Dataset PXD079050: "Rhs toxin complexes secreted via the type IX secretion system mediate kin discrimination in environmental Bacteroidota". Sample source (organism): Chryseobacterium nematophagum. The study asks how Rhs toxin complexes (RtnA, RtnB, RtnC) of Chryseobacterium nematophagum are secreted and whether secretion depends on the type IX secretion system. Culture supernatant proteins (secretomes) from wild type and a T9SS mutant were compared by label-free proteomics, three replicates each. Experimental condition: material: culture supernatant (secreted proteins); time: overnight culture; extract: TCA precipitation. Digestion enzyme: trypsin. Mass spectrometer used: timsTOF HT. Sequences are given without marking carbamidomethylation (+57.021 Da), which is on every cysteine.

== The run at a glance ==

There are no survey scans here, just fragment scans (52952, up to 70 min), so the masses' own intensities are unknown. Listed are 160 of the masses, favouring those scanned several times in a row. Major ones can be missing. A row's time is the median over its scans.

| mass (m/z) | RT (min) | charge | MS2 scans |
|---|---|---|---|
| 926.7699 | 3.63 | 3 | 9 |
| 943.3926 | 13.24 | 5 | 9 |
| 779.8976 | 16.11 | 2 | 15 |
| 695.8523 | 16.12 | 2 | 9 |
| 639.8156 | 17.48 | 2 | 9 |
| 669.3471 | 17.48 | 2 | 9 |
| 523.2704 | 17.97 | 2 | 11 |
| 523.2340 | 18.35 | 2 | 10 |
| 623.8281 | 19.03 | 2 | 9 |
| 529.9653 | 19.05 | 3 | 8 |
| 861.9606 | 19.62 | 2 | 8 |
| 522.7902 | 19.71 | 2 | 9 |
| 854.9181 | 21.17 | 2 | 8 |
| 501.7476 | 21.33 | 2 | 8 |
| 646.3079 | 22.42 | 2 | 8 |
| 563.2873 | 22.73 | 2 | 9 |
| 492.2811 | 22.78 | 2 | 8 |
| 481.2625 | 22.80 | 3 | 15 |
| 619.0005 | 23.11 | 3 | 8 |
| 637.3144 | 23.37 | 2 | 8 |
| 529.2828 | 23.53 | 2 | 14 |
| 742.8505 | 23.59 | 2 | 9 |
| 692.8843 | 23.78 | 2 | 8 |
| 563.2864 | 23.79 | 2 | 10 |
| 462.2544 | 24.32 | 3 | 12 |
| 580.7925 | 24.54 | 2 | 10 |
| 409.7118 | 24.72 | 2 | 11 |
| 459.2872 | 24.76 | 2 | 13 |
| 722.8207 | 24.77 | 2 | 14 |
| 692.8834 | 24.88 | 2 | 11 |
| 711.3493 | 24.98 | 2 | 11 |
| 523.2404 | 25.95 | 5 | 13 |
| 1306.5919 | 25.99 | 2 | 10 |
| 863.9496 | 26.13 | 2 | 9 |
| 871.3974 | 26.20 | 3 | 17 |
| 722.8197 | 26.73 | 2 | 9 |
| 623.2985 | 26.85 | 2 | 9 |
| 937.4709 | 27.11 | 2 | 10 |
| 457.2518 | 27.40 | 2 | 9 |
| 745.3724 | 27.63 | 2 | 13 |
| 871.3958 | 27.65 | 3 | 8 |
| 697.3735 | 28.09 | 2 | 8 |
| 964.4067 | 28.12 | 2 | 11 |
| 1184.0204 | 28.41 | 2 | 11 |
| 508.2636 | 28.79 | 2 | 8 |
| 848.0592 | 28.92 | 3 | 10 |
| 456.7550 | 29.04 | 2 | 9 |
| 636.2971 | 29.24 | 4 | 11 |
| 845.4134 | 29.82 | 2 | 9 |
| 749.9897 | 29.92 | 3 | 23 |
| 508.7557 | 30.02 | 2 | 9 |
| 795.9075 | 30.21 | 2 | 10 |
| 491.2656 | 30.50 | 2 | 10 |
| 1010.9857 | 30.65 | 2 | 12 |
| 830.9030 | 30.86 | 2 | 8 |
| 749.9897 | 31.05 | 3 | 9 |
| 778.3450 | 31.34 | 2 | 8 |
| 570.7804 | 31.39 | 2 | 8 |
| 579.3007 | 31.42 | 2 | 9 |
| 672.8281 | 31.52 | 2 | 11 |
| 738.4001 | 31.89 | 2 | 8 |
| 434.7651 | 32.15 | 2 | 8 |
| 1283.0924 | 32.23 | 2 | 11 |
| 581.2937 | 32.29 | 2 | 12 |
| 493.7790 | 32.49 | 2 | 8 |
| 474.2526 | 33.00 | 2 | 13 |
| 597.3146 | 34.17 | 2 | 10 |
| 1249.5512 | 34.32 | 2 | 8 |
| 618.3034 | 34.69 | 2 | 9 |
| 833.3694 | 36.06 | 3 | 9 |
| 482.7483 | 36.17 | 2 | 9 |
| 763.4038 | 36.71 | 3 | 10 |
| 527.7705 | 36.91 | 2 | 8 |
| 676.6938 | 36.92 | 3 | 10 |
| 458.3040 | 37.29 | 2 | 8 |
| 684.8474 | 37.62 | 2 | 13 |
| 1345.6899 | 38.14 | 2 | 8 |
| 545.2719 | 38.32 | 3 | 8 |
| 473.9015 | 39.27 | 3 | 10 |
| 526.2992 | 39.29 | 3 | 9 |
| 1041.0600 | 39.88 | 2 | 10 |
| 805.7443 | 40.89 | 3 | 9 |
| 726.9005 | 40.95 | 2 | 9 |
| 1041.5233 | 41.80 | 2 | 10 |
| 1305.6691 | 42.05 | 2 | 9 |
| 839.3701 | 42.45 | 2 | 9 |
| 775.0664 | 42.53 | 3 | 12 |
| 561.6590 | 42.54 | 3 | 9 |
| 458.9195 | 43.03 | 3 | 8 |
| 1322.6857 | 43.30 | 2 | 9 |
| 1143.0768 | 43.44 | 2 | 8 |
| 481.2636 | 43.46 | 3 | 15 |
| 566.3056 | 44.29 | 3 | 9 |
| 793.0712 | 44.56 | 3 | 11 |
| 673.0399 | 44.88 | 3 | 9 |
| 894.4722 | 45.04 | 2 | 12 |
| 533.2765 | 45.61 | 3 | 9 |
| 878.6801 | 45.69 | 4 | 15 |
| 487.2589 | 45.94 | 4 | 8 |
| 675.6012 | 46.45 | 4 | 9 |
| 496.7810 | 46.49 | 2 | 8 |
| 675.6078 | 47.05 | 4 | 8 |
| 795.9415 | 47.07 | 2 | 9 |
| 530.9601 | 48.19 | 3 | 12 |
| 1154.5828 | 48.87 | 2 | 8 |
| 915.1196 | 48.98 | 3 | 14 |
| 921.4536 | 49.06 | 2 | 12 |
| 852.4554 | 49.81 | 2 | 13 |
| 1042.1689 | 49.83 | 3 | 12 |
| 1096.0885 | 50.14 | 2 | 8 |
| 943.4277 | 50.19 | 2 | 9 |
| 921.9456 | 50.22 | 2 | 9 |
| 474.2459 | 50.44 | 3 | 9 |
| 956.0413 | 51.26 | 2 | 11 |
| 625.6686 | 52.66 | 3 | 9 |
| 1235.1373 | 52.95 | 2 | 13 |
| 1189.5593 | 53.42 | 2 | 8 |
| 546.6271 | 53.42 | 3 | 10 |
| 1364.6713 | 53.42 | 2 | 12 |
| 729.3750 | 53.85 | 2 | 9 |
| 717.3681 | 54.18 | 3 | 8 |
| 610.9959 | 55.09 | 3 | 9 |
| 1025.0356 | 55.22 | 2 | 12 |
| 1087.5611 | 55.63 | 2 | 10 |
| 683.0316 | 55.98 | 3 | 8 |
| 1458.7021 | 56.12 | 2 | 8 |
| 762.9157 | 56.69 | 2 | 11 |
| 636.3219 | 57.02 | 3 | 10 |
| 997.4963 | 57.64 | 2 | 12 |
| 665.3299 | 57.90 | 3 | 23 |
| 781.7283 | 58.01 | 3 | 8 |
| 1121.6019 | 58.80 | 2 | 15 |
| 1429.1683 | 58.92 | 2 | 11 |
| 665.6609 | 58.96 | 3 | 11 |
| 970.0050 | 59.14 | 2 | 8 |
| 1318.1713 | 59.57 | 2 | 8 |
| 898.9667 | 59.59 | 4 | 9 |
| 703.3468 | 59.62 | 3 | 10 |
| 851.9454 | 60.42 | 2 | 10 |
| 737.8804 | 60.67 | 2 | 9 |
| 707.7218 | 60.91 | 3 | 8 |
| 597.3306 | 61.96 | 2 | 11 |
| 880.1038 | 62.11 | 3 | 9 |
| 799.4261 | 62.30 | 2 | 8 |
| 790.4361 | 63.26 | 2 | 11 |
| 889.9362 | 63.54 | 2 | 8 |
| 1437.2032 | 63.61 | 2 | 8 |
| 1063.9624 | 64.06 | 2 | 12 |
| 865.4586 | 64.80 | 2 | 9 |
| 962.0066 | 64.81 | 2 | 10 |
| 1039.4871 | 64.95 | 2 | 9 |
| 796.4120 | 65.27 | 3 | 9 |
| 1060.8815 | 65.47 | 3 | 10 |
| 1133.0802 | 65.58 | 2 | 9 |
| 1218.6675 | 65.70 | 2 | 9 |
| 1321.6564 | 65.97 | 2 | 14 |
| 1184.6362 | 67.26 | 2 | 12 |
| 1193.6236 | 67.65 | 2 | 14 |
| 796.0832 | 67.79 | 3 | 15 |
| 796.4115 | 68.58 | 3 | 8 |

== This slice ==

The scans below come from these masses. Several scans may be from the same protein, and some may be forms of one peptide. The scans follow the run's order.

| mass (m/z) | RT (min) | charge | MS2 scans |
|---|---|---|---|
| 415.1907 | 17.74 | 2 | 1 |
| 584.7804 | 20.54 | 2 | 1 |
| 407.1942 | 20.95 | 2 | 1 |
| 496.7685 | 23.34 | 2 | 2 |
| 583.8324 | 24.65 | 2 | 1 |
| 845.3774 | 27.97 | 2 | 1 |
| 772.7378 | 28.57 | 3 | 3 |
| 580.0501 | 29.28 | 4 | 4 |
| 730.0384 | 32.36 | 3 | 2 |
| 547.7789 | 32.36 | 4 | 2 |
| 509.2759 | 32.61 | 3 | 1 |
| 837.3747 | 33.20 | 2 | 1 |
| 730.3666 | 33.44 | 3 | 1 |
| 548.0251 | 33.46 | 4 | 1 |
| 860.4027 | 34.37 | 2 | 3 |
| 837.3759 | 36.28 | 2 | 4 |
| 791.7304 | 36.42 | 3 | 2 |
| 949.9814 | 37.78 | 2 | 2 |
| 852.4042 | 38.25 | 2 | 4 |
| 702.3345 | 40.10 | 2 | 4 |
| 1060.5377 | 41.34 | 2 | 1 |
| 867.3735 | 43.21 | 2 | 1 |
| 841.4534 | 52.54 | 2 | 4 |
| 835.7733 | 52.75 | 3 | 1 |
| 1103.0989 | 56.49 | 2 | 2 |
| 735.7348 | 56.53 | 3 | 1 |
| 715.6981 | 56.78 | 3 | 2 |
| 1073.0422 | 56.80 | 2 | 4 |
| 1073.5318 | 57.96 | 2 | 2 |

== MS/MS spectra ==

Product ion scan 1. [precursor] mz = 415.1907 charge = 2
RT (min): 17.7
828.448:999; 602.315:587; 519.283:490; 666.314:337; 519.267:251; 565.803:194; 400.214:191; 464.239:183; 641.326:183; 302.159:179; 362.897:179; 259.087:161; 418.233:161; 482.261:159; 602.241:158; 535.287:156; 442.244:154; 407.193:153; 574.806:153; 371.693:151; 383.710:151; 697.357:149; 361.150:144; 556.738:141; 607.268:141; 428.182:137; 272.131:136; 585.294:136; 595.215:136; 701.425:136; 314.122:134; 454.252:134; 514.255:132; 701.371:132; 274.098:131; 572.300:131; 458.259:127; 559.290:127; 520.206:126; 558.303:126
Peak annotations:
m/z 418.233: y4
m/z 519.283: y5 +T
m/z 666.314: y6 +M[Oxidation]
m/z 400.214: y4-H2O
m/z 602.315: y6-CH4SO
m/z 520.206: b5-CH4SO
Best hit: YM[Oxidation]TDGVK - 90%
Protein: Tetratricopeptide repeat protein (D1632_02205, A0A3M7LGY9)

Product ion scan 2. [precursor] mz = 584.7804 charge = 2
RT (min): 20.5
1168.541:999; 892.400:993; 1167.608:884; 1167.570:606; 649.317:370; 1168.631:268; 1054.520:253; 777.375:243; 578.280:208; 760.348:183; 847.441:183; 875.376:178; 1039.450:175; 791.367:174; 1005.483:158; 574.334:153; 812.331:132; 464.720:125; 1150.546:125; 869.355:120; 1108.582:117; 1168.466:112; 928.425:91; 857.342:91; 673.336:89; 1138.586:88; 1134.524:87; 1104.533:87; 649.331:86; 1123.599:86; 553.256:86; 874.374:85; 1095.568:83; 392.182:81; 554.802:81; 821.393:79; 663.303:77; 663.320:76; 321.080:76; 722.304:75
Peak annotations:
m/z 578.280: y6
m/z 649.317: y7 +A
m/z 777.375: y8 +Q
m/z 892.400: y9 +D
m/z 1005.483: y10 +L
m/z 392.182: b3 +YLD
m/z 760.348: y8-NH3
m/z 875.376: y9-NH3
Best hit: YLDQAESSAGK - 99%
Protein: Tetratricopeptide repeat protein (D1632_02205, A0A3M7LGY9)

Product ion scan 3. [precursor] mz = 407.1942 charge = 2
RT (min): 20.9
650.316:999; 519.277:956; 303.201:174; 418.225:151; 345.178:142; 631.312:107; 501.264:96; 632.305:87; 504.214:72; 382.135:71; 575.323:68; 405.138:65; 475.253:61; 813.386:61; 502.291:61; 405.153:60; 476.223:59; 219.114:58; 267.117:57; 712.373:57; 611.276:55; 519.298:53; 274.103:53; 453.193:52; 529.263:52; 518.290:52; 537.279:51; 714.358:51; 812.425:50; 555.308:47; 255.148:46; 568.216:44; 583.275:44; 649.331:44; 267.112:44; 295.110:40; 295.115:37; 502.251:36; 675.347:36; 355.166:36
Compared with scan 1, the neutral mass is about 15.99 Da lighter. The peaks in common include scan 1's y4 and y5. Moved by the same mass: scan 1's y6 to 650.316.
Peak annotations:
m/z 303.201: y3 +GVK
m/z 418.225: y4 +D
m/z 519.277: y5 +T
m/z 650.316: y6 +M
m/z 295.110: b2 +YM
m/z 568.216: b5 +TDG
m/z 501.264: y5-H2O
m/z 502.251: y5-NH3
m/z 632.305: y6-H2O
m/z 267.117: a2
m/z 274.103: internal TDG
Best hit: YMTDGVK - 99%
Protein: Tetratricopeptide repeat protein (D1632_02205, A0A3M7LGY9)

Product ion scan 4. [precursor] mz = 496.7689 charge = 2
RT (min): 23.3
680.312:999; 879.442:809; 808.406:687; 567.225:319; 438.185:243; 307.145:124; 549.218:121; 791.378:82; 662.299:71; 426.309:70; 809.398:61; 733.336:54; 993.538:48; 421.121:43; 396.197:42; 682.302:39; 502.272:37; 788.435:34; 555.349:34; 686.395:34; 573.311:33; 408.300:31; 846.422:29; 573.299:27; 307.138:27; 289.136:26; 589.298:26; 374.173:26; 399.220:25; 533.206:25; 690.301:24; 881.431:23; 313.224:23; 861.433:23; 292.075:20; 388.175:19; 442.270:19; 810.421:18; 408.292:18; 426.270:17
Peak annotations:
m/z 307.145: y2 +CK
m/z 438.185: y3 +M
m/z 567.225: y4 +E
m/z 680.312: y5 +L
m/z 808.406: y6 +K
m/z 879.442: y7 +A
m/z 313.224: b3 +IAK
m/z 426.309: b4 +L
m/z 555.349: b5 +E
m/z 686.395: b6 +M
m/z 846.422: b7 +C
m/z 549.218: y4-H2O
m/z 662.299: y5-H2O
m/z 791.378: y6-NH3
m/z 396.197: y6-NH3++
m/z 861.433: y7-H2O
m/z 408.300: b4-H2O
m/z 374.173: internal LEM
m/z 421.121: internal EMC
m/z 442.270: internal AKLE
m/z 502.272: internal KLEM
Best hit: IAKLEMCK - 99%
Protein: Tetratricopeptide repeat protein (D1632_02205, A0A3M7LGY9)

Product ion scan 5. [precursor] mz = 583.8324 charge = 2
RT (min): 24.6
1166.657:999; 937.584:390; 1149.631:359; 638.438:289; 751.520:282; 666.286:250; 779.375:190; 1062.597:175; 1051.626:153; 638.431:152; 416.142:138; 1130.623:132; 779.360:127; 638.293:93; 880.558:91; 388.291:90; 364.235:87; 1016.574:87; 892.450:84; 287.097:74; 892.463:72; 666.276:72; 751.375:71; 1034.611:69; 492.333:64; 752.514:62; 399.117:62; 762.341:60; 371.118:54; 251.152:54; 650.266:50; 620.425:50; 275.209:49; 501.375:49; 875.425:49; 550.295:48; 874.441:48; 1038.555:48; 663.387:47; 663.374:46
Peak annotations:
m/z 275.209: y2 +KK
m/z 388.291: y3 +L
m/z 501.375: y4 +L
m/z 638.438: y5 +H
m/z 751.520: y6 +I
m/z 880.558: y7 +E
m/z 937.584: y8 +G
m/z 1051.626: y9 +N
m/z 287.097: b3 +DNG
m/z 416.142: b4 +E
m/z 666.286: b6 +IH
m/z 779.375: b7 +L
m/z 892.450: b8 +L
m/z 1034.611: y9-NH3
m/z 399.117: b4-NH3
m/z 762.341: b7-NH3
m/z 874.441: b8-H2O
m/z 875.425: b8-NH3
m/z 638.293: a6
m/z 751.375: a7
m/z 1166.657: precursor
m/z 251.152: internal IH
m/z 364.235: internal IHL
m/z 492.333: internal HLLK
Best hit: DNGEIHLLKK - 99%
Protein: Tetratricopeptide repeat protein (D1632_02205, A0A3M7LGY9)

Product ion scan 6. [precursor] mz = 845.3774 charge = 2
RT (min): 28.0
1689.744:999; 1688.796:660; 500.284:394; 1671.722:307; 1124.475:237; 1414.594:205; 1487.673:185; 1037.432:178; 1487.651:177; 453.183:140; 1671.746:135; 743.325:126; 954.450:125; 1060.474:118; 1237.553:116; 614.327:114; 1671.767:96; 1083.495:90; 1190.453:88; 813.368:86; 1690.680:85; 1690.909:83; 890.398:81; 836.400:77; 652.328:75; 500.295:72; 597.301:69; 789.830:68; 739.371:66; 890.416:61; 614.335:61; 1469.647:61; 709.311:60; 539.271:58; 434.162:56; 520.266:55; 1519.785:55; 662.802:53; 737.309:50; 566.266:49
Peak annotations:
m/z 500.284: y4
m/z 614.327: y5 +N
m/z 890.398: y7 +M[Oxidation]E
m/z 1037.432: y8 +M[Oxidation]
m/z 1124.475: y9 +S
m/z 1237.553: y10 +L
m/z 662.802: y11++ +S
m/z 1487.651: y12 +Y
m/z 453.183: b4
m/z 566.266: b5 +L
m/z 1190.453: b10
m/z 597.301: y5-NH3
m/z 1060.474: y9-CH4SO
m/z 1469.647: y12-H2O
m/z 813.368: precursor-CH4SO++
Best hit: MAYSLSM[Oxidation]M[Oxidation]ENPQQK - 99%
Protein: Tetratricopeptide repeat protein (D1632_02205, A0A3M7LGY9)

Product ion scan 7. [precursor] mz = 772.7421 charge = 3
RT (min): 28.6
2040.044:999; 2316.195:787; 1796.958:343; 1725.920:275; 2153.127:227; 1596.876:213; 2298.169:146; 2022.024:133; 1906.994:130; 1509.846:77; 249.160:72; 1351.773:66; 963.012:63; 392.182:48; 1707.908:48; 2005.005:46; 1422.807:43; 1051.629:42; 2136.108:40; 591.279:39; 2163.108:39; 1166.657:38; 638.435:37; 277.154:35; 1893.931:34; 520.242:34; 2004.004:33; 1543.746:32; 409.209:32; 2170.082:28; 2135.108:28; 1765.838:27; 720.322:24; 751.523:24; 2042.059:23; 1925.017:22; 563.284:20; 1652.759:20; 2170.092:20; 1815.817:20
Relative to scan 2, the neutral mass is about 1147.66 Da heavier. Recurring here: scan 2's b3. Shifted by that mass: scan 2's y6 to 1725.920 (y16 here), y7 to 1796.958 (y17 here), y8 to 1925.017 (y18 here), y9 to 2040.044 (y19 here), y10 to 2153.127 (y20 here).
Peak annotations:
m/z 638.435: y5
m/z 751.523: y6 +I
m/z 1051.629: y9 +NGE
m/z 1166.657: y10 +D
m/z 1351.773: y12 +GK
m/z 1422.807: y13 +A
m/z 1509.846: y14 +S
m/z 1596.876: y15 +S
m/z 1725.920: y16 +E
m/z 1796.958: y17 +A
m/z 1925.017: y18 +Q
m/z 963.012: y18++
m/z 2040.044: y19 +D
m/z 2153.127: y20 +L
m/z 277.154: b2 +YL
m/z 392.182: b3 +D
m/z 520.242: b4 +Q
m/z 591.279: b5 +A
m/z 720.322: b6 +E
m/z 1815.817: b17
m/z 2170.082: b20 +LLK
m/z 1707.908: y16-H2O
m/z 1906.994: y18-H2O
m/z 2022.024: y19-H2O
m/z 2135.108: y20-H2O
m/z 2136.108: y20-NH3
m/z 249.160: a2
m/z 563.284: a5
m/z 2316.195: precursor
Best hit: YLDQAESSAGKDNGEIHLLKK - 99%
Protein: Tetratricopeptide repeat protein (D1632_02205, A0A3M7LGY9)

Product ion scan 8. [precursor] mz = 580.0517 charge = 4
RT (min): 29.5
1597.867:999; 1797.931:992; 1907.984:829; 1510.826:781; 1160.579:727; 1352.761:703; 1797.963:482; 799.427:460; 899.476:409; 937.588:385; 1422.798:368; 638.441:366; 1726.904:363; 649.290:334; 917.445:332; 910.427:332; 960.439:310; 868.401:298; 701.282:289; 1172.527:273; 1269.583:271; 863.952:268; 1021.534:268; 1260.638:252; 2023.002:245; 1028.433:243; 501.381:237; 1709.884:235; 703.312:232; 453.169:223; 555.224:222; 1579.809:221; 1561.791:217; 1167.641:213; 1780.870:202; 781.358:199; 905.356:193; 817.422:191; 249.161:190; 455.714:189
Compared with scan 7, the neutral mass is about 0.97 Da heavier. Shared peaks include scan 7's y5. Moved by the same mass: that scan's y10 to 1167.641, y12 to 1352.761, y14 to 1510.826, y15 to 1597.867, y16 to 1726.904.
Peak annotations:
m/z 501.381: y4
m/z 638.441: y5 +H
m/z 937.588: y8 +GEI
m/z 1167.641: y10 +DN[Deamidated]
m/z 1352.761: y12 +GK
m/z 1510.826: y14 +SA
m/z 1597.867: y15 +S
m/z 799.427: y15++
m/z 1726.904: y16 +E
m/z 863.952: y16++
m/z 1797.931: y17 +A
m/z 899.476: y17++
m/z 1709.884: y16-NH3
m/z 1907.984: y18-H2O
m/z 2023.002: y19-H2O
m/z 249.161: a2
Best hit: YLDQAESSAGKDN[Deamidated]GEIHLLKK - 90%
Protein: Tetratricopeptide repeat protein (D1632_02205, A0A3M7LGY9)

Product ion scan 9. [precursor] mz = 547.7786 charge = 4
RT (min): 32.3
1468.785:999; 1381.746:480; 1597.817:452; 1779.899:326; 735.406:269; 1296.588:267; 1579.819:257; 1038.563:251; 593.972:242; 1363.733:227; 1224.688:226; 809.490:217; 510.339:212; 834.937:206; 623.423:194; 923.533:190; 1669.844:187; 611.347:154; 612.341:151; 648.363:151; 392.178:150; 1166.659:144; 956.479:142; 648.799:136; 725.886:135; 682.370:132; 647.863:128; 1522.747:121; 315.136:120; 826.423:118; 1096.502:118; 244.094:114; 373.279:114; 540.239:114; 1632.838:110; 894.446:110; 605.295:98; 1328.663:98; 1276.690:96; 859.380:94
Against scan 7, the neutral mass is about 128.12 Da lighter. The peaks in common include scan 7's b3. Moved by the same mass: scan 7's y14 to 1381.746 (y13 here), y15 to 1468.785 (y14 here), y16 to 1597.817 (y15 here).
Peak annotations:
m/z 373.279: y3 +LLK
m/z 510.339: y4 +H
m/z 623.423: y5 +I
m/z 809.490: y7 +GE
m/z 923.533: y8 +N
m/z 1038.563: y9 +D
m/z 1166.659: y10 +K
m/z 612.341: y11++ +G
m/z 647.863: y12++ +A
m/z 1381.746: y13 +S
m/z 1468.785: y14 +S
m/z 1597.817: y15 +E
m/z 834.937: y16++ +A
m/z 956.479: y18++ +DQ
m/z 392.178: b3 +YLD
m/z 1276.690: y12-H2O
m/z 1363.733: y13-H2O
m/z 682.370: y13-H2O++
m/z 725.886: y14-H2O++
m/z 1579.819: y15-H2O
m/z 826.423: y16-NH3++
m/z 1779.899: y17-NH3
m/z 244.094: internal DQ
m/z 648.363: y12++ 13C
Best hit: YLDQAESSAGKDNGEIHLLK - 99%
Protein: Tetratricopeptide repeat protein (D1632_02205, A0A3M7LGY9)

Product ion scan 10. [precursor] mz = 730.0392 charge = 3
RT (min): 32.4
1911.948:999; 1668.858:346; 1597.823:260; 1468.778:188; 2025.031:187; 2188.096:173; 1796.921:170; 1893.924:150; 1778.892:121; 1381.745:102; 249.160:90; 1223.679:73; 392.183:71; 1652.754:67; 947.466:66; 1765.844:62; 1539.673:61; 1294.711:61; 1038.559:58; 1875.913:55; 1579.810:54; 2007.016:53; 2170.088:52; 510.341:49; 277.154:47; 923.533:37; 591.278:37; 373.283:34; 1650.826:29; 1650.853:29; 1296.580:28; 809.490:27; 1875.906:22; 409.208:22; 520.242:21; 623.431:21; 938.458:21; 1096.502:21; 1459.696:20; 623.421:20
The same neutral mass as scan 9, in a different charge state and at about the same time. Recurring here: scan 9's y4, y5, y7, y8, y9, y13, y14 and y15.
Peak annotations:
m/z 373.283: y3 +LLK
m/z 510.341: y4 +H
m/z 623.421: y5 +I
m/z 809.490: y7 +GE
m/z 923.533: y8 +N
m/z 1038.559: y9 +D
m/z 1223.679: y11 +GK
m/z 1294.711: y12 +A
m/z 1381.745: y13 +S
m/z 1468.778: y14 +S
m/z 1597.823: y15 +E
m/z 1668.858: y16 +A
m/z 1796.921: y17 +Q
m/z 1911.948: y18 +D
m/z 2025.031: y19 +L
m/z 277.154: b2 +YL
m/z 392.183: b3 +D
m/z 520.242: b4 +Q
m/z 591.278: b5 +A
m/z 1579.810: y15-H2O
m/z 1650.853: y16-H2O
m/z 1778.892: y17-H2O
m/z 1893.924: y18-H2O
m/z 947.466: y18-H2O++
m/z 2007.016: y19-H2O
m/z 249.160: a2
m/z 2188.096: precursor
Best hit: YLDQAESSAGKDNGEIHLLK - 99%
Protein: Tetratricopeptide repeat protein (D1632_02205, A0A3M7LGY9)

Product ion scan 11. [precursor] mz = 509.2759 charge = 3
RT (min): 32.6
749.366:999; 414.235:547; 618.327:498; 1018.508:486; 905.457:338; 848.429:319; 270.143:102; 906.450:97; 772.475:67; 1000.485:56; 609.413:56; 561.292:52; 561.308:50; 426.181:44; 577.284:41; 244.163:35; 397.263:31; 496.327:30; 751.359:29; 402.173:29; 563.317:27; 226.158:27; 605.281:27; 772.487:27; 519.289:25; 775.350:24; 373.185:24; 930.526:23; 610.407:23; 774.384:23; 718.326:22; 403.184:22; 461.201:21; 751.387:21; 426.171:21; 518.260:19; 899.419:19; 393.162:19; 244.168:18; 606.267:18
Peak annotations:
m/z 397.263: y3 +HLK
m/z 496.327: y4 +V
m/z 609.413: y5 +L
m/z 772.475: y6 +Y
m/z 930.526: y8 +GT
m/z 402.173: b3 +THY
m/z 899.419: b8-H2O
Best hit: THYPPGTYLVHLK - 90%
Protein: T9SS C-terminal target domain-containing protein (D1632_01235, A0A3M7LGC4)

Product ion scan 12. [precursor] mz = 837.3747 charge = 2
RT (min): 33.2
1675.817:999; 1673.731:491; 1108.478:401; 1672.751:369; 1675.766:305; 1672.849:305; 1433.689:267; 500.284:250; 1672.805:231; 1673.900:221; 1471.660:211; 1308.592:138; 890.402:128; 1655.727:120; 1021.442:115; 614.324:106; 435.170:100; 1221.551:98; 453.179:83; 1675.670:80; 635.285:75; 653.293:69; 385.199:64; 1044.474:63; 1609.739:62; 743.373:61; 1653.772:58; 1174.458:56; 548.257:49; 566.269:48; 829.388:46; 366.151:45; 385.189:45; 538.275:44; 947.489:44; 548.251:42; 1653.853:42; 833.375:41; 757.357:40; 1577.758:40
Against scan 6, the neutral mass is about 16.01 Da lighter. The peaks in common include scan 6's b4, b5, y4, y5 and y7. Shifted by that mass: scan 6's b10 to 1174.458, y8 to 1021.442, y9 to 1108.478, y10 to 1221.551, y12 to 1471.660.
Peak annotations:
m/z 500.284: y4
m/z 614.324: y5 +N
m/z 743.373: y6 +E
m/z 890.402: y7 +M[Oxidation]
m/z 1021.442: y8 +M
m/z 1108.478: y9 +S
m/z 1221.551: y10 +L
m/z 1308.592: y11 +S
m/z 1471.660: y12 +Y
m/z 366.151: b3 +MAY
m/z 453.179: b4 +S
m/z 566.269: b5 +L
m/z 653.293: b6 +S
m/z 1174.458: b10
m/z 1044.474: y9-CH4SO
m/z 435.170: b4-H2O
m/z 548.251: b5-H2O
m/z 635.285: b6-H2O
m/z 1673.731: precursor
Best hit: MAYSLSMM[Oxidation]ENPQQK - 98%
Protein: Tetratricopeptide repeat protein (D1632_02205, A0A3M7LGY9)

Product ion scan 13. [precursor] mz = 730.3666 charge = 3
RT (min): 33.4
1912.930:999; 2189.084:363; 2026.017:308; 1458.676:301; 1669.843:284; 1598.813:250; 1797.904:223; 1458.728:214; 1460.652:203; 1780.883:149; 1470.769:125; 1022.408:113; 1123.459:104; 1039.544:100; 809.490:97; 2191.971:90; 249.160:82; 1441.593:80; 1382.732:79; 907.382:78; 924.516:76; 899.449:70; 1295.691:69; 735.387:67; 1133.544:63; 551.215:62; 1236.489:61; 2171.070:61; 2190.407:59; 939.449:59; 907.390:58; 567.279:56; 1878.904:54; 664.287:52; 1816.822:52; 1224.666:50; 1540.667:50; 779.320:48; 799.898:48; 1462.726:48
Against scan 10, this peptide measures about 0.98 Da heavier. Shared peaks include scan 10's y7. Shifted by that mass: that scan's y8 to 924.516, y9 to 1039.544, y11 to 1224.666, y12 to 1295.691, y13 to 1382.732.
Peak annotations:
m/z 809.490: y7
m/z 924.516: y8 +N[Deamidated]
m/z 1039.544: y9 +D
m/z 1224.666: y11 +GK
m/z 1295.691: y12 +A
m/z 1382.732: y13 +S
m/z 735.387: y14++ +S
m/z 1598.813: y15 +E
m/z 799.898: y15++
m/z 1669.843: y16 +A
m/z 1797.904: y17 +Q
m/z 899.449: y17++
m/z 1912.930: y18 +D
m/z 2026.017: y19 +L
m/z 1816.822: b17
m/z 1780.883: y17-NH3
m/z 249.160: a2
m/z 2189.084: precursor
Best hit: YLDQAESSAGKDN[Deamidated]GEIHLLK - 98%
Protein: Tetratricopeptide repeat protein (D1632_02205, A0A3M7LGY9)

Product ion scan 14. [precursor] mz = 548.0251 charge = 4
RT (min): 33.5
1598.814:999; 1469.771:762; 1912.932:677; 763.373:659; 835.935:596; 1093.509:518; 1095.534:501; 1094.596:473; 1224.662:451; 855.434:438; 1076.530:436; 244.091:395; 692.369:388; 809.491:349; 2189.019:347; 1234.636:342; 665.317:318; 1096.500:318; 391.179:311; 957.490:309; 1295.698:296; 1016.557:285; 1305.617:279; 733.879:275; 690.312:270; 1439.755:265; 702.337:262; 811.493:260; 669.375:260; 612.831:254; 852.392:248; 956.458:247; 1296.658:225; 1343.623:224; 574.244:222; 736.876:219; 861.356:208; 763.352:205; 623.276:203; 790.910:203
The same neutral mass as scan 13, in a different charge state and at about the same time. Shared peaks include scan 13's y7, y11, y12, y15 and y18.
Peak annotations:
m/z 809.491: y7
m/z 1224.662: y11
m/z 612.831: y11++
m/z 1295.698: y12 +A
m/z 1469.771: y14 +SS
m/z 1598.814: y15 +E
m/z 1912.932: y18 +DQA
m/z 790.910: y15-H2O++
Best hit: YLDQAESSAGKDN[Deamidated]GEIHLLK - 55%
Protein: Tetratricopeptide repeat protein (D1632_02205, A0A3M7LGY9), if the peptide is right

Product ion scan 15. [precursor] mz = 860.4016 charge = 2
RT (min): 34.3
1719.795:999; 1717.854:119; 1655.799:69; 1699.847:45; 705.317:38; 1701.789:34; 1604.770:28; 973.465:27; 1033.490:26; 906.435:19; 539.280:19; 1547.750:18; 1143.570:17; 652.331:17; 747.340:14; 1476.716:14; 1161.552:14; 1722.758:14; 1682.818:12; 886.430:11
Peak annotations:
m/z 652.331: y6
m/z 886.430: y8 +AY
m/z 973.465: y9 +S
m/z 1143.570: y11 +GL
m/z 1547.750: y14 +KM[Oxidation]E
m/z 1604.770: y15 +G
m/z 747.340: b7
m/z 1719.795: precursor
Best hit: DGKM[Oxidation]EGLSAYSEAAFK - 90%
Protein: Tetratricopeptide repeat protein (D1632_02205, A0A3M7LGY9)

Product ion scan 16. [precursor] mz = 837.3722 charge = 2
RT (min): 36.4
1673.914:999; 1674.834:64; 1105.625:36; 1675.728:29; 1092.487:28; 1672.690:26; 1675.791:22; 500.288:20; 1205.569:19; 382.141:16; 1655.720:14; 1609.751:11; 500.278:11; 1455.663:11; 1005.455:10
Peak annotations:
m/z 500.278: y4
m/z 1005.455: y8
m/z 1092.487: y9 +S
m/z 1205.569: y10 +L
m/z 1455.663: y12 +YS
m/z 382.141: b3 +M[Oxidation]AY
Best hit: M[Oxidation]AYSLSMMENPQQK - 90%
Protein: Tetratricopeptide repeat protein (D1632_02205, A0A3M7LGY9)

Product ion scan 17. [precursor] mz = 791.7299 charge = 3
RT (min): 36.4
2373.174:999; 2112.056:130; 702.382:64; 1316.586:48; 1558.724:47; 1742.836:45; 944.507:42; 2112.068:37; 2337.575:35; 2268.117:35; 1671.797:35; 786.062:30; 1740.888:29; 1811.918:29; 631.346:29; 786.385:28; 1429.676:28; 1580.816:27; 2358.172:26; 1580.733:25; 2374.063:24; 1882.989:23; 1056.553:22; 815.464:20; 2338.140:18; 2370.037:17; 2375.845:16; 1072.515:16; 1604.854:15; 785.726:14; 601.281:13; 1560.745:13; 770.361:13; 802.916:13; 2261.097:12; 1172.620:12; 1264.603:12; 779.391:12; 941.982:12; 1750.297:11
Peak annotations:
m/z 631.346: y6
m/z 702.382: y7 +A
m/z 815.464: y8 +L
m/z 944.507: y9 +E
m/z 1172.620: y11 +DL
m/z 1740.888: y16
m/z 1811.918: y17 +A
m/z 941.982: y18++ +A
m/z 2112.056: y20 +TQ
m/z 1056.553: y20++
m/z 770.361: b7
m/z 1072.515: b10 +SSK
m/z 601.281: b11++ +E
m/z 1316.586: b12 +D
m/z 1429.676: b13 +L
m/z 1558.724: b14 +E
m/z 1671.797: b15 +L
m/z 1742.836: b16 +A
m/z 785.726: precursor-H2O+++
m/z 786.062: precursor-NH3+++
m/z 2373.174: precursor
Best hit: NFTQAAHSSKEDLELAVNAAEK - 99%
Protein: Aldehyde dehydrogenase (D1632_07415, A0A3M7L9J8)

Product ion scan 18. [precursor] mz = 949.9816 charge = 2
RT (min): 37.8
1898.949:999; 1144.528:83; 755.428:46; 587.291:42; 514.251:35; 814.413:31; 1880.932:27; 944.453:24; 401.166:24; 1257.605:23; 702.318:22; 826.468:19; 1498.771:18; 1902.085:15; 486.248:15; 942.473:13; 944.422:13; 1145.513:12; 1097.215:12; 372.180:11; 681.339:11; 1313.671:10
Peak annotations:
m/z 587.291: y5
m/z 702.318: y6 +D
m/z 944.453: y8 +Q[Deamidated]L
m/z 1144.528: y10 +AE
m/z 1257.605: y11 +I
m/z 1498.771: y13 +LK
m/z 814.413: y14++ +E
m/z 401.166: b4
m/z 514.251: b5 +L
m/z 755.428: b7 +KI
m/z 826.468: b8 +A
m/z 1898.949: precursor
Best hit: AAEELKIAEQ[Deamidated]LDSNNPR - 95%
Protein: Tetratricopeptide repeat protein (D1632_02205, A0A3M7LGY9)

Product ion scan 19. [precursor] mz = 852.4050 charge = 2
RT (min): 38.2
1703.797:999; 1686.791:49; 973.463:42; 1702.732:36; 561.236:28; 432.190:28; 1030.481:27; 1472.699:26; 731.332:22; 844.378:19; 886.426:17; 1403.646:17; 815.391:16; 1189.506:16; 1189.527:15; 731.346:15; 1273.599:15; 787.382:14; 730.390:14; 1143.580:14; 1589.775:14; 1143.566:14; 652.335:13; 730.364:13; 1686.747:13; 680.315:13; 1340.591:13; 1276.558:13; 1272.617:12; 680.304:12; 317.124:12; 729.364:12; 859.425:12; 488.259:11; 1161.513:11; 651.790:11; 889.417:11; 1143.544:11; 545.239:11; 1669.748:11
Against scan 15, this peptide measures about 15.99 Da lighter. Recurring here: that scan's y6, y8, y9 and y11. Moved by the same mass: scan 15's b7 to 731.346.
Peak annotations:
m/z 652.335: y6
m/z 815.391: y7 +Y
m/z 886.426: y8 +A
m/z 973.463: y9 +S
m/z 1143.566: y11 +GL
m/z 1272.617: y12 +E
m/z 1403.646: y13 +M
m/z 432.190: b4
m/z 561.236: b5 +E
m/z 731.346: b7 +GL
m/z 889.417: b9 +SA
m/z 1703.797: precursor
Best hit: DGKMEGLSAYSEAAFK - 90%
Protein: Tetratricopeptide repeat protein (D1632_02205, A0A3M7LGY9)

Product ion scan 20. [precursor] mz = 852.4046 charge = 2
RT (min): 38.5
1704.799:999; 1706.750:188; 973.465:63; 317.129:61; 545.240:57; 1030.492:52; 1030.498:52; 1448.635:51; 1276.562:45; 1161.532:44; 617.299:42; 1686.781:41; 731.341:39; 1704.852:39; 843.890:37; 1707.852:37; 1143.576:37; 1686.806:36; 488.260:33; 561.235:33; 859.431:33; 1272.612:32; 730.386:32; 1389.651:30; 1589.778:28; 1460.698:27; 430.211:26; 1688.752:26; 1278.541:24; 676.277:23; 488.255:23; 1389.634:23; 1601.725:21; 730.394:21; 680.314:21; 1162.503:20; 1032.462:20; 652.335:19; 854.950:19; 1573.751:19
Same precursor as scan 19 and at about the same time. Recurring here: that scan's b5, b7, y6, y9, y11 and y12.
Peak annotations:
m/z 652.335: y6
m/z 973.465: y9 +SAY
m/z 1143.576: y11 +GL
m/z 1272.612: y12 +E
m/z 561.235: b5
m/z 731.341: b7 +GL
m/z 843.890: precursor-NH3++
Best hit: DGKMEGLSAYSEAAFK - 90%
Protein: Tetratricopeptide repeat protein (D1632_02205, A0A3M7LGY9)

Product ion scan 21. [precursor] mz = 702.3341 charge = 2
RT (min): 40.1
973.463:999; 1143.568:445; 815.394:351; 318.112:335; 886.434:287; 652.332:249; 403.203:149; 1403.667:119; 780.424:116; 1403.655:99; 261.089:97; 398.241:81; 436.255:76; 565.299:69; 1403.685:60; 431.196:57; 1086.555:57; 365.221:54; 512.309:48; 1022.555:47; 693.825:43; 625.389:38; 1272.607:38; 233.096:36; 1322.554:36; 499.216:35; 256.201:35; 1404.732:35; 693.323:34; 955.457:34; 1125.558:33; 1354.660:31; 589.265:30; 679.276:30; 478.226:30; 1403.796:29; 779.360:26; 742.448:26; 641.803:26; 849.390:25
Relative to scan 20, this peptide measures about 300.14 Da lighter. Recurring here: that scan's y6, y9, y11 and y12. Moved by the same mass: scan 20's b5 to 261.089 (b2 here), b7 to 431.196 (b4 here).
Peak annotations:
m/z 365.221: y3 +AFK
m/z 436.255: y4 +A
m/z 565.299: y5 +E
m/z 652.332: y6 +S
m/z 815.394: y7 +Y
m/z 886.434: y8 +A
m/z 973.463: y9 +S
m/z 1086.555: y10 +L
m/z 1143.568: y11 +G
m/z 1272.607: y12 +E
m/z 261.089: b2 +ME
m/z 318.112: b3 +G
m/z 431.196: b4 +L
m/z 589.265: b6 +SA
m/z 955.457: y9-H2O
m/z 478.226: y9-H2O++
m/z 1125.558: y11-H2O
m/z 233.096: a2
m/z 403.203: a4
m/z 693.323: precursor-H2O++
m/z 1403.655: precursor
m/z 693.825: precursor-H2O++ 13C
Best hit: MEGLSAYSEAAFK - 99%
Protein: Tetratricopeptide repeat protein (D1632_02205, A0A3M7LGY9)

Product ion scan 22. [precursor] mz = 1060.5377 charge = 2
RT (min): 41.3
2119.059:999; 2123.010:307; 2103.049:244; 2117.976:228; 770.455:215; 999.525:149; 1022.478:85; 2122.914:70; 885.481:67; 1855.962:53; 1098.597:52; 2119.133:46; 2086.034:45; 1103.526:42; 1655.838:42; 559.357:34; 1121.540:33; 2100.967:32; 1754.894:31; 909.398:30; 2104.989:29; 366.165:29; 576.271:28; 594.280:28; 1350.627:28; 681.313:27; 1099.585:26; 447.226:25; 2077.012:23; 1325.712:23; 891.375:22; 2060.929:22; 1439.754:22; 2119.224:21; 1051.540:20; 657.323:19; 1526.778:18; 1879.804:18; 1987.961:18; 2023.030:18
Peak annotations:
m/z 559.357: y5
m/z 770.455: y7 +PN
m/z 885.481: y8 +D
m/z 999.525: y9 +N
m/z 1098.597: y10 +V
m/z 1325.712: y12 +NL
m/z 1439.754: y13 +N
m/z 1526.778: y14 +S
m/z 1655.838: y15 +E
m/z 1754.894: y16 +V
m/z 1855.962: y17 +T
m/z 366.165: b3 +TYT
m/z 594.280: b5 +VE
m/z 681.313: b6 +S
m/z 909.398: b8 +NN
m/z 1022.478: b9 +L
m/z 1121.540: b10 +V
m/z 1350.627: b12 +ND
m/z 447.226: b4-H2O
m/z 576.271: b5-H2O
m/z 891.375: b8-H2O
m/z 1103.526: b10-H2O
m/z 1051.540: precursor-H2O++
Best hit: TYTVESNNLVNDPNGLITR - 99%
Protein: T9SS C-terminal target domain-containing protein (D1632_01235, A0A3M7LGC4)

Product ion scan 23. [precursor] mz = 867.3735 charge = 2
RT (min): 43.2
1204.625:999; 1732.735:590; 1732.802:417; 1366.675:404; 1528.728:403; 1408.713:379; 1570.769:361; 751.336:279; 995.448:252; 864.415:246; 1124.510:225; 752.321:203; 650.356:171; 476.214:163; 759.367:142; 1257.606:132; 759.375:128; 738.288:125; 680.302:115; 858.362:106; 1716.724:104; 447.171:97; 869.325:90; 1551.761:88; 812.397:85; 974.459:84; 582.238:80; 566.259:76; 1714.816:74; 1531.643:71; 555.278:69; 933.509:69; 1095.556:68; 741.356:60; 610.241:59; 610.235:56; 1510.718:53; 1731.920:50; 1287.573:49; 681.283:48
Peak annotations:
m/z 566.259: y4
m/z 680.302: y5 +N
m/z 751.336: y6 +A
m/z 864.415: y7 +L
m/z 995.448: y8 +M
m/z 1124.510: y9 +Q[Deamidated]
m/z 1287.573: y10 +Y
m/z 1531.643: y12 +ED
m/z 447.171: b4
m/z 610.235: b5 +Y
m/z 582.238: a5
m/z 858.362: precursor-H2O++
Best hit: TTEDYQ[Deamidated]MLANDFER - 95%
Protein: Tetratricopeptide repeat protein (D1632_02205, A0A3M7LGY9)

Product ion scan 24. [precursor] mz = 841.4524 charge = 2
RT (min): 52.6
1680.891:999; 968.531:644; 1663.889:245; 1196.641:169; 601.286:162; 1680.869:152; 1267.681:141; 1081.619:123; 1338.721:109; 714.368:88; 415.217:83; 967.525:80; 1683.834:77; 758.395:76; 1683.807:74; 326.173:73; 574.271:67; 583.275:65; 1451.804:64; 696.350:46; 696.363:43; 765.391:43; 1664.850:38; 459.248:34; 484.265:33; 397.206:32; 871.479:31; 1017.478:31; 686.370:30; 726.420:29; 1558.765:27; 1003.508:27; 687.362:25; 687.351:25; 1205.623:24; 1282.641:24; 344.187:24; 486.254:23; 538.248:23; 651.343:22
Peak annotations:
m/z 459.248: y3 +HFR
m/z 574.271: y4 +D
m/z 687.362: y5 +I
m/z 758.395: y6 +A
m/z 871.479: y7 +L
m/z 968.531: y8 +P
m/z 1081.619: y9 +L
m/z 1196.641: y10 +D
m/z 1267.681: y11 +A
m/z 1338.721: y12 +A
m/z 1451.804: y13 +L
m/z 344.187: b3 +ETL
m/z 415.217: b4 +A
m/z 486.254: b5 +A
m/z 601.286: b6 +D
m/z 714.368: b7 +L
m/z 326.173: b3-H2O
m/z 397.206: b4-H2O
m/z 583.275: b6-H2O
m/z 696.350: b7-H2O
m/z 686.370: a7
Best hit: ETLAADLPLAIDHFR - 99%
Protein: Aldehyde dehydrogenase (D1632_07415, A0A3M7L9J8)

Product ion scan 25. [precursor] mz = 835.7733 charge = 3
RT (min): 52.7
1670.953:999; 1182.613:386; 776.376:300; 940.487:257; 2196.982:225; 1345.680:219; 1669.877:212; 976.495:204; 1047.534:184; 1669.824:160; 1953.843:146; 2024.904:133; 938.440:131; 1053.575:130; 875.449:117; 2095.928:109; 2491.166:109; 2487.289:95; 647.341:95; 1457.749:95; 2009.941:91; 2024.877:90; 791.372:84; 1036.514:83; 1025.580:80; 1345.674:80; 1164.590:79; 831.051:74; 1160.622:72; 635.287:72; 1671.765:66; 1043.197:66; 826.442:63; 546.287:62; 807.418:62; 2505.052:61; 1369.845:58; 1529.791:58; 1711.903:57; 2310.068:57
Peak annotations:
m/z 546.287: y5
m/z 647.341: y6 +T
m/z 776.376: y7 +E
m/z 875.449: y8 +V
m/z 976.495: y9 +T
m/z 1047.534: y10 +A
m/z 1160.622: y11 +L
m/z 826.442: b7
m/z 940.487: b8 +N
m/z 1053.575: b9 +L
m/z 1182.613: b10 +E
m/z 1345.674: b11 +Y
m/z 1529.791: b13 +LA
m/z 1164.590: b10-H2O
m/z 807.418: b14-NH3++
m/z 1711.903: b15-H2O
m/z 1025.580: a9
Best hit: IADRIEQNLEYLATVETIDNGK - 99%
Protein: Aldehyde dehydrogenase (D1632_07415, A0A3M7L9J8)

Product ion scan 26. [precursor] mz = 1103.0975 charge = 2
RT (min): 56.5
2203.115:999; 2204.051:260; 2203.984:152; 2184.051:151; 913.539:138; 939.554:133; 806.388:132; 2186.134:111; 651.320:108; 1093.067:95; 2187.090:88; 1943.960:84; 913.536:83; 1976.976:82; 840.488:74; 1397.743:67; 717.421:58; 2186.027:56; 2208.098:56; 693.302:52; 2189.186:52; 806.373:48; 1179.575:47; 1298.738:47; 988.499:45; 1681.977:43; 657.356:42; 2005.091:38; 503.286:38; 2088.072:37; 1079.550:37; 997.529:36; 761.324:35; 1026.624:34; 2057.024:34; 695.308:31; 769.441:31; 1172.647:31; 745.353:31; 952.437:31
Peak annotations:
m/z 503.286: y5
m/z 717.421: y7 +TL
m/z 913.536: y9 +PV
m/z 1026.624: y10 +I
m/z 651.320: b5
m/z 952.437: b8 +ATE
m/z 1179.575: b10 +NI
m/z 769.441: y15-NH3++
m/z 988.499: y18-NH3++
m/z 806.373: b7-NH3
Best hit: LVM[Oxidation]QYATENIIPVTLELGGK - 90%
Protein: Aldehyde dehydrogenase (D1632_07415, A0A3M7L9J8)

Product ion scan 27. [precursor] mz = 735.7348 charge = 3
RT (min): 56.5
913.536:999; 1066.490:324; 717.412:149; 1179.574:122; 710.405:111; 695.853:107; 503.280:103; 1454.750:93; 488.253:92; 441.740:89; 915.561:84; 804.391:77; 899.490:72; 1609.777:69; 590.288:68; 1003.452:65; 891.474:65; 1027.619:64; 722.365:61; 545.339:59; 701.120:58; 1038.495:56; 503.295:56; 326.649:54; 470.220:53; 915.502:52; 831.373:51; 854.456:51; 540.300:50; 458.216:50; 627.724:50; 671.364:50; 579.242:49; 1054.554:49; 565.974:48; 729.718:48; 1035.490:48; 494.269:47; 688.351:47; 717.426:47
Same neutral mass as scan 26, in a different charge state and at about the same time. The peaks in common include scan 26's b10, y5, y7 and y9.
Peak annotations:
m/z 503.280: y5
m/z 717.412: y7 +TL
m/z 913.536: y9 +PV
m/z 488.253: b4
m/z 722.365: b6 +YA
m/z 1066.490: b9 +TEN
m/z 1179.574: b10 +I
m/z 1038.495: a9
m/z 729.718: precursor-H2O+++
m/z 540.300: internal PVTLE
Best hit: LVM[Oxidation]QYATENIIPVTLELGGK - 90%
Protein: Aldehyde dehydrogenase (D1632_07415, A0A3M7L9J8)

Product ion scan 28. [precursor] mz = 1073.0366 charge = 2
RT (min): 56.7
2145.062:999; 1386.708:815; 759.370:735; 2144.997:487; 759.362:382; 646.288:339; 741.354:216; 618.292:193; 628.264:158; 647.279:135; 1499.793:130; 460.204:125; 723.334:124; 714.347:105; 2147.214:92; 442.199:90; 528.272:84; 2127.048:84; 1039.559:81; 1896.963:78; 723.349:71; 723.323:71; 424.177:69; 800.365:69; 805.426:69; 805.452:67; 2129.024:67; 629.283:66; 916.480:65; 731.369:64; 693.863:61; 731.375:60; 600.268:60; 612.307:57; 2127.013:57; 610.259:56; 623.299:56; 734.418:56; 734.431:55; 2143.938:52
Peak annotations:
m/z 734.418: y6
m/z 805.452: y7 +A
m/z 1039.559: y9 +YA
m/z 1386.708: y12 +PSY
m/z 693.863: y12++
m/z 1499.793: y13 +L
m/z 460.204: b4
m/z 646.288: b5 +W
m/z 759.370: b6 +L
m/z 1896.963: y16-H2O
m/z 442.199: b4-H2O
m/z 741.354: b6-H2O
m/z 618.292: a5
m/z 731.375: a6
m/z 2145.062: precursor
Best hit: ETTQWLPSYYAAFAQIQK - 90%
Protein: Tetratricopeptide repeat protein (D1632_02205, A0A3M7LGY9)

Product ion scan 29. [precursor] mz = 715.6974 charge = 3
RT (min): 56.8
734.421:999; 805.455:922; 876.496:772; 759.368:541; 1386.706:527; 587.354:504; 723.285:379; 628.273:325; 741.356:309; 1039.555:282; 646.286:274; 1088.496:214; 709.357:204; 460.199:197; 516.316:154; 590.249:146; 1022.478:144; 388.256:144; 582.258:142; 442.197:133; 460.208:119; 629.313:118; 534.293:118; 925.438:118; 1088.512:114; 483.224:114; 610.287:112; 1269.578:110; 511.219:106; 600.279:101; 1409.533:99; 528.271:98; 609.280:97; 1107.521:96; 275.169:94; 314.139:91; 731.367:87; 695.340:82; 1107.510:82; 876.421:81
Same neutral mass as scan 28, at another charge and at about the same time. Recurring here: that scan's b4, b5, b6, y6, y7, y9 and y12.
Peak annotations:
m/z 275.169: y2 +QK
m/z 388.256: y3 +I
m/z 516.316: y4 +Q
m/z 587.354: y5 +A
m/z 734.421: y6 +F
m/z 805.455: y7 +A
m/z 876.496: y8 +A
m/z 1039.555: y9 +Y
m/z 1386.706: y12 +PSY
m/z 460.208: b4
m/z 646.286: b5 +W
m/z 759.368: b6 +L
m/z 1269.578: b10
m/z 314.139: b3-H2O
m/z 442.197: b4-H2O
m/z 628.273: b5-H2O
m/z 741.356: b6-H2O
m/z 925.438: b8-H2O
m/z 1088.512: b9-H2O
m/z 511.219: internal PSYY
m/z 582.258: internal PSYYA
Best hit: ETTQWLPSYYAAFAQIQK - 99%
Protein: Tetratricopeptide repeat protein (D1632_02205, A0A3M7LGY9)

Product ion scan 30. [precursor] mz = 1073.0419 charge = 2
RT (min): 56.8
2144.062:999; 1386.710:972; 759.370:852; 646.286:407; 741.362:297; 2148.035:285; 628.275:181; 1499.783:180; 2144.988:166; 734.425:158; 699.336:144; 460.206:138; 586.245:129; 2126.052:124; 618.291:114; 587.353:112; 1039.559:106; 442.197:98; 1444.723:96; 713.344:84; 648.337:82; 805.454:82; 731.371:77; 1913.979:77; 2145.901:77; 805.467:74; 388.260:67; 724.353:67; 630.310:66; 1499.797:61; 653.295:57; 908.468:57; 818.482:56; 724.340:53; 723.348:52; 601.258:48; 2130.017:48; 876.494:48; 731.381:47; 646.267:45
Same neutral mass as scan 29, at another charge and at about the same time. Recurring here: that scan's b6, y3, y5, y6, y7, y8, y9 and y12.
Peak annotations:
m/z 388.260: y3 +IQK
m/z 587.353: y5 +AQ
m/z 734.425: y6 +F
m/z 805.454: y7 +A
m/z 876.494: y8 +A
m/z 1039.559: y9 +Y
m/z 1386.710: y12 +PSY
m/z 1499.783: y13 +L
m/z 460.206: b4
m/z 646.286: b5 +W
m/z 759.370: b6 +L
m/z 442.197: b4-H2O
m/z 628.275: b5-H2O
m/z 741.362: b6-H2O
m/z 618.291: a5
m/z 731.371: a6
m/z 653.295: internal PSYYAA
Best hit: ETTQWLPSYYAAFAQIQK - 99%
Protein: Tetratricopeptide repeat protein (D1632_02205, A0A3M7LGY9)

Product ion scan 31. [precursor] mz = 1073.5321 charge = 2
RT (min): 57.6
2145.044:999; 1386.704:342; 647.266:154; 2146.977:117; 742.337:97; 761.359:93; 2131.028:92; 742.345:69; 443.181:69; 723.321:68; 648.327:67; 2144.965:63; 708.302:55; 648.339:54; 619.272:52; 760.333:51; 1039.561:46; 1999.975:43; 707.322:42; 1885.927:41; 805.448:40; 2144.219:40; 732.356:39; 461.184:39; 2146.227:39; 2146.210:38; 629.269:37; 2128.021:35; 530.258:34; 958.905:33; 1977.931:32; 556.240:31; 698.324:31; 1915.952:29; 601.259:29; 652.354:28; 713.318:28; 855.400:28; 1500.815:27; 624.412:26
Compared with scan 29, this peptide measures about 0.98 Da heavier. Recurring here: that scan's y7, y9 and y12. Moved by the same mass: scan 29's b4 to 461.184, b5 to 647.266.
Peak annotations:
m/z 805.448: y7
m/z 1039.561: y9 +YA
m/z 1386.704: y12 +PSY
m/z 1915.952: y16
m/z 461.184: b4
m/z 647.266: b5 +W
m/z 1999.975: b17
m/z 443.181: b4-H2O
m/z 629.269: b5-H2O
m/z 742.337: b6-H2O
m/z 619.272: a5
m/z 530.258: internal TQ[Deamidated]WL
Best hit: ETTQ[Deamidated]WLPSYYAAFAQIQK - 90%
Protein: Tetratricopeptide repeat protein (D1632_02205, A0A3M7LGY9)

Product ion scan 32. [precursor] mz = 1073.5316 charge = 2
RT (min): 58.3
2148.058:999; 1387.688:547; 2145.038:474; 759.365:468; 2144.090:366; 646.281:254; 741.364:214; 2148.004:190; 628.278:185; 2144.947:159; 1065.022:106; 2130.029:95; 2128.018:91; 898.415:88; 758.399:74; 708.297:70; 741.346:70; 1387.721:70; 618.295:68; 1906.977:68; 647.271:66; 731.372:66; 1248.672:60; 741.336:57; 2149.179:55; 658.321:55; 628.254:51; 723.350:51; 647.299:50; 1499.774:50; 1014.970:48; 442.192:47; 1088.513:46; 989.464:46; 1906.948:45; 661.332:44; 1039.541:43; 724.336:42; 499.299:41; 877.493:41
Peak annotations: none made
Best hit: no peptide assigned

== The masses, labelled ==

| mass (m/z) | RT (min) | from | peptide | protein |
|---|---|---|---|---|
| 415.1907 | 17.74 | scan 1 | YM[Oxidation]TDGVK | Tetratricopeptide repeat protein (A0A3M7LGY9) |
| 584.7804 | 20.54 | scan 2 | YLDQAESSAGK | Tetratricopeptide repeat protein (A0A3M7LGY9) |
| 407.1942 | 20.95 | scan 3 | YMTDGVK | Tetratricopeptide repeat protein (A0A3M7LGY9) |
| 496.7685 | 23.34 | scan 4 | IAKLEMCK | Tetratricopeptide repeat protein (A0A3M7LGY9) |
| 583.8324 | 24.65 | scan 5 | DNGEIHLLKK | Tetratricopeptide repeat protein (A0A3M7LGY9) |
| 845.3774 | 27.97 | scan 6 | MAYSLSM[Oxidation]M[Oxidation]ENPQQK | Tetratricopeptide repeat protein (A0A3M7LGY9) |
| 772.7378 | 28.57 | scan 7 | YLDQAESSAGKDNGEIHLLKK | Tetratricopeptide repeat protein (A0A3M7LGY9) |
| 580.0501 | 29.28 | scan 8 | YLDQAESSAGKDN[Deamidated]GEIHLLKK | Tetratricopeptide repeat protein (A0A3M7LGY9) |
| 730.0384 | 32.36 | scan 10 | YLDQAESSAGKDNGEIHLLK | Tetratricopeptide repeat protein (A0A3M7LGY9) |
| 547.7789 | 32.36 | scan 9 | YLDQAESSAGKDNGEIHLLK | Tetratricopeptide repeat protein (A0A3M7LGY9) |
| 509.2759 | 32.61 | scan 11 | THYPPGTYLVHLK | T9SS C-terminal target domain-containing protein (A0A3M7LGC4) |
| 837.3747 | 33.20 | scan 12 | MAYSLSMM[Oxidation]ENPQQK | Tetratricopeptide repeat protein (A0A3M7LGY9) |
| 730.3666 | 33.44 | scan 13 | YLDQAESSAGKDN[Deamidated]GEIHLLK | Tetratricopeptide repeat protein (A0A3M7LGY9) |
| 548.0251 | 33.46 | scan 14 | YLDQAESSAGKDN[Deamidated]GEIHLLK (uncertain) | Tetratricopeptide repeat protein (A0A3M7LGY9), if the peptide is right |
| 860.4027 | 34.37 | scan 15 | DGKM[Oxidation]EGLSAYSEAAFK | Tetratricopeptide repeat protein (A0A3M7LGY9) |
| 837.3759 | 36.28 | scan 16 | M[Oxidation]AYSLSMMENPQQK | Tetratricopeptide repeat protein (A0A3M7LGY9) |
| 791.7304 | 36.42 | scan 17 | NFTQAAHSSKEDLELAVNAAEK | Aldehyde dehydrogenase (A0A3M7L9J8) |
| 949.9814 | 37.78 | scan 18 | AAEELKIAEQ[Deamidated]LDSNNPR | Tetratricopeptide repeat protein (A0A3M7LGY9) |
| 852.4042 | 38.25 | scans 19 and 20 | DGKMEGLSAYSEAAFK | Tetratricopeptide repeat protein (A0A3M7LGY9) |
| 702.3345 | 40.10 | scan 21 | MEGLSAYSEAAFK | Tetratricopeptide repeat protein (A0A3M7LGY9) |
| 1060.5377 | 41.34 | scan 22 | TYTVESNNLVNDPNGLITR | T9SS C-terminal target domain-containing protein (A0A3M7LGC4) |
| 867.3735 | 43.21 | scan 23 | TTEDYQ[Deamidated]MLANDFER | Tetratricopeptide repeat protein (A0A3M7LGY9) |
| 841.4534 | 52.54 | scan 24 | ETLAADLPLAIDHFR | Aldehyde dehydrogenase (A0A3M7L9J8) |
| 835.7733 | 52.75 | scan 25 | IADRIEQNLEYLATVETIDNGK | Aldehyde dehydrogenase (A0A3M7L9J8) |
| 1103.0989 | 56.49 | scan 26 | LVM[Oxidation]QYATENIIPVTLELGGK | Aldehyde dehydrogenase (A0A3M7L9J8) |
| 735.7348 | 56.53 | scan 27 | LVM[Oxidation]QYATENIIPVTLELGGK | Aldehyde dehydrogenase (A0A3M7L9J8) |
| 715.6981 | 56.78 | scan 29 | ETTQWLPSYYAAFAQIQK | Tetratricopeptide repeat protein (A0A3M7LGY9) |
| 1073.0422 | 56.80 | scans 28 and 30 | ETTQWLPSYYAAFAQIQK | Tetratricopeptide repeat protein (A0A3M7LGY9) |
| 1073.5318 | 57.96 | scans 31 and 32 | ETTQ[Deamidated]WLPSYYAAFAQIQK | Tetratricopeptide repeat protein (A0A3M7LGY9) |

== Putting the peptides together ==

- Scans 1, 2, 3, 4, 5, 6, 7, 8, 9, 10, 12, 13, 15, 16, 18, 19, 20, 21, 23, 28, 29, 30 and 31: 12 peptides of Tetratricopeptide repeat protein (D1632_02205, A0A3M7LGY9). These scans cover residues 31-52, 57-74 and 81-155 of its 216 residues. Scan 14 may belong here too.
- Scans 11 and 22: 2 peptides of T9SS C-terminal target domain-containing protein (D1632_01235, A0A3M7LGC4). These scans cover residues 766-784 and 921-933 of its 946 residues.
- Scans 17, 24, 25, 26 and 27: 4 peptides of Aldehyde dehydrogenase (D1632_07415, A0A3M7L9J8). These scans cover residues 49-70, 90-111, 115-129 and 250-269 of its 509 residues.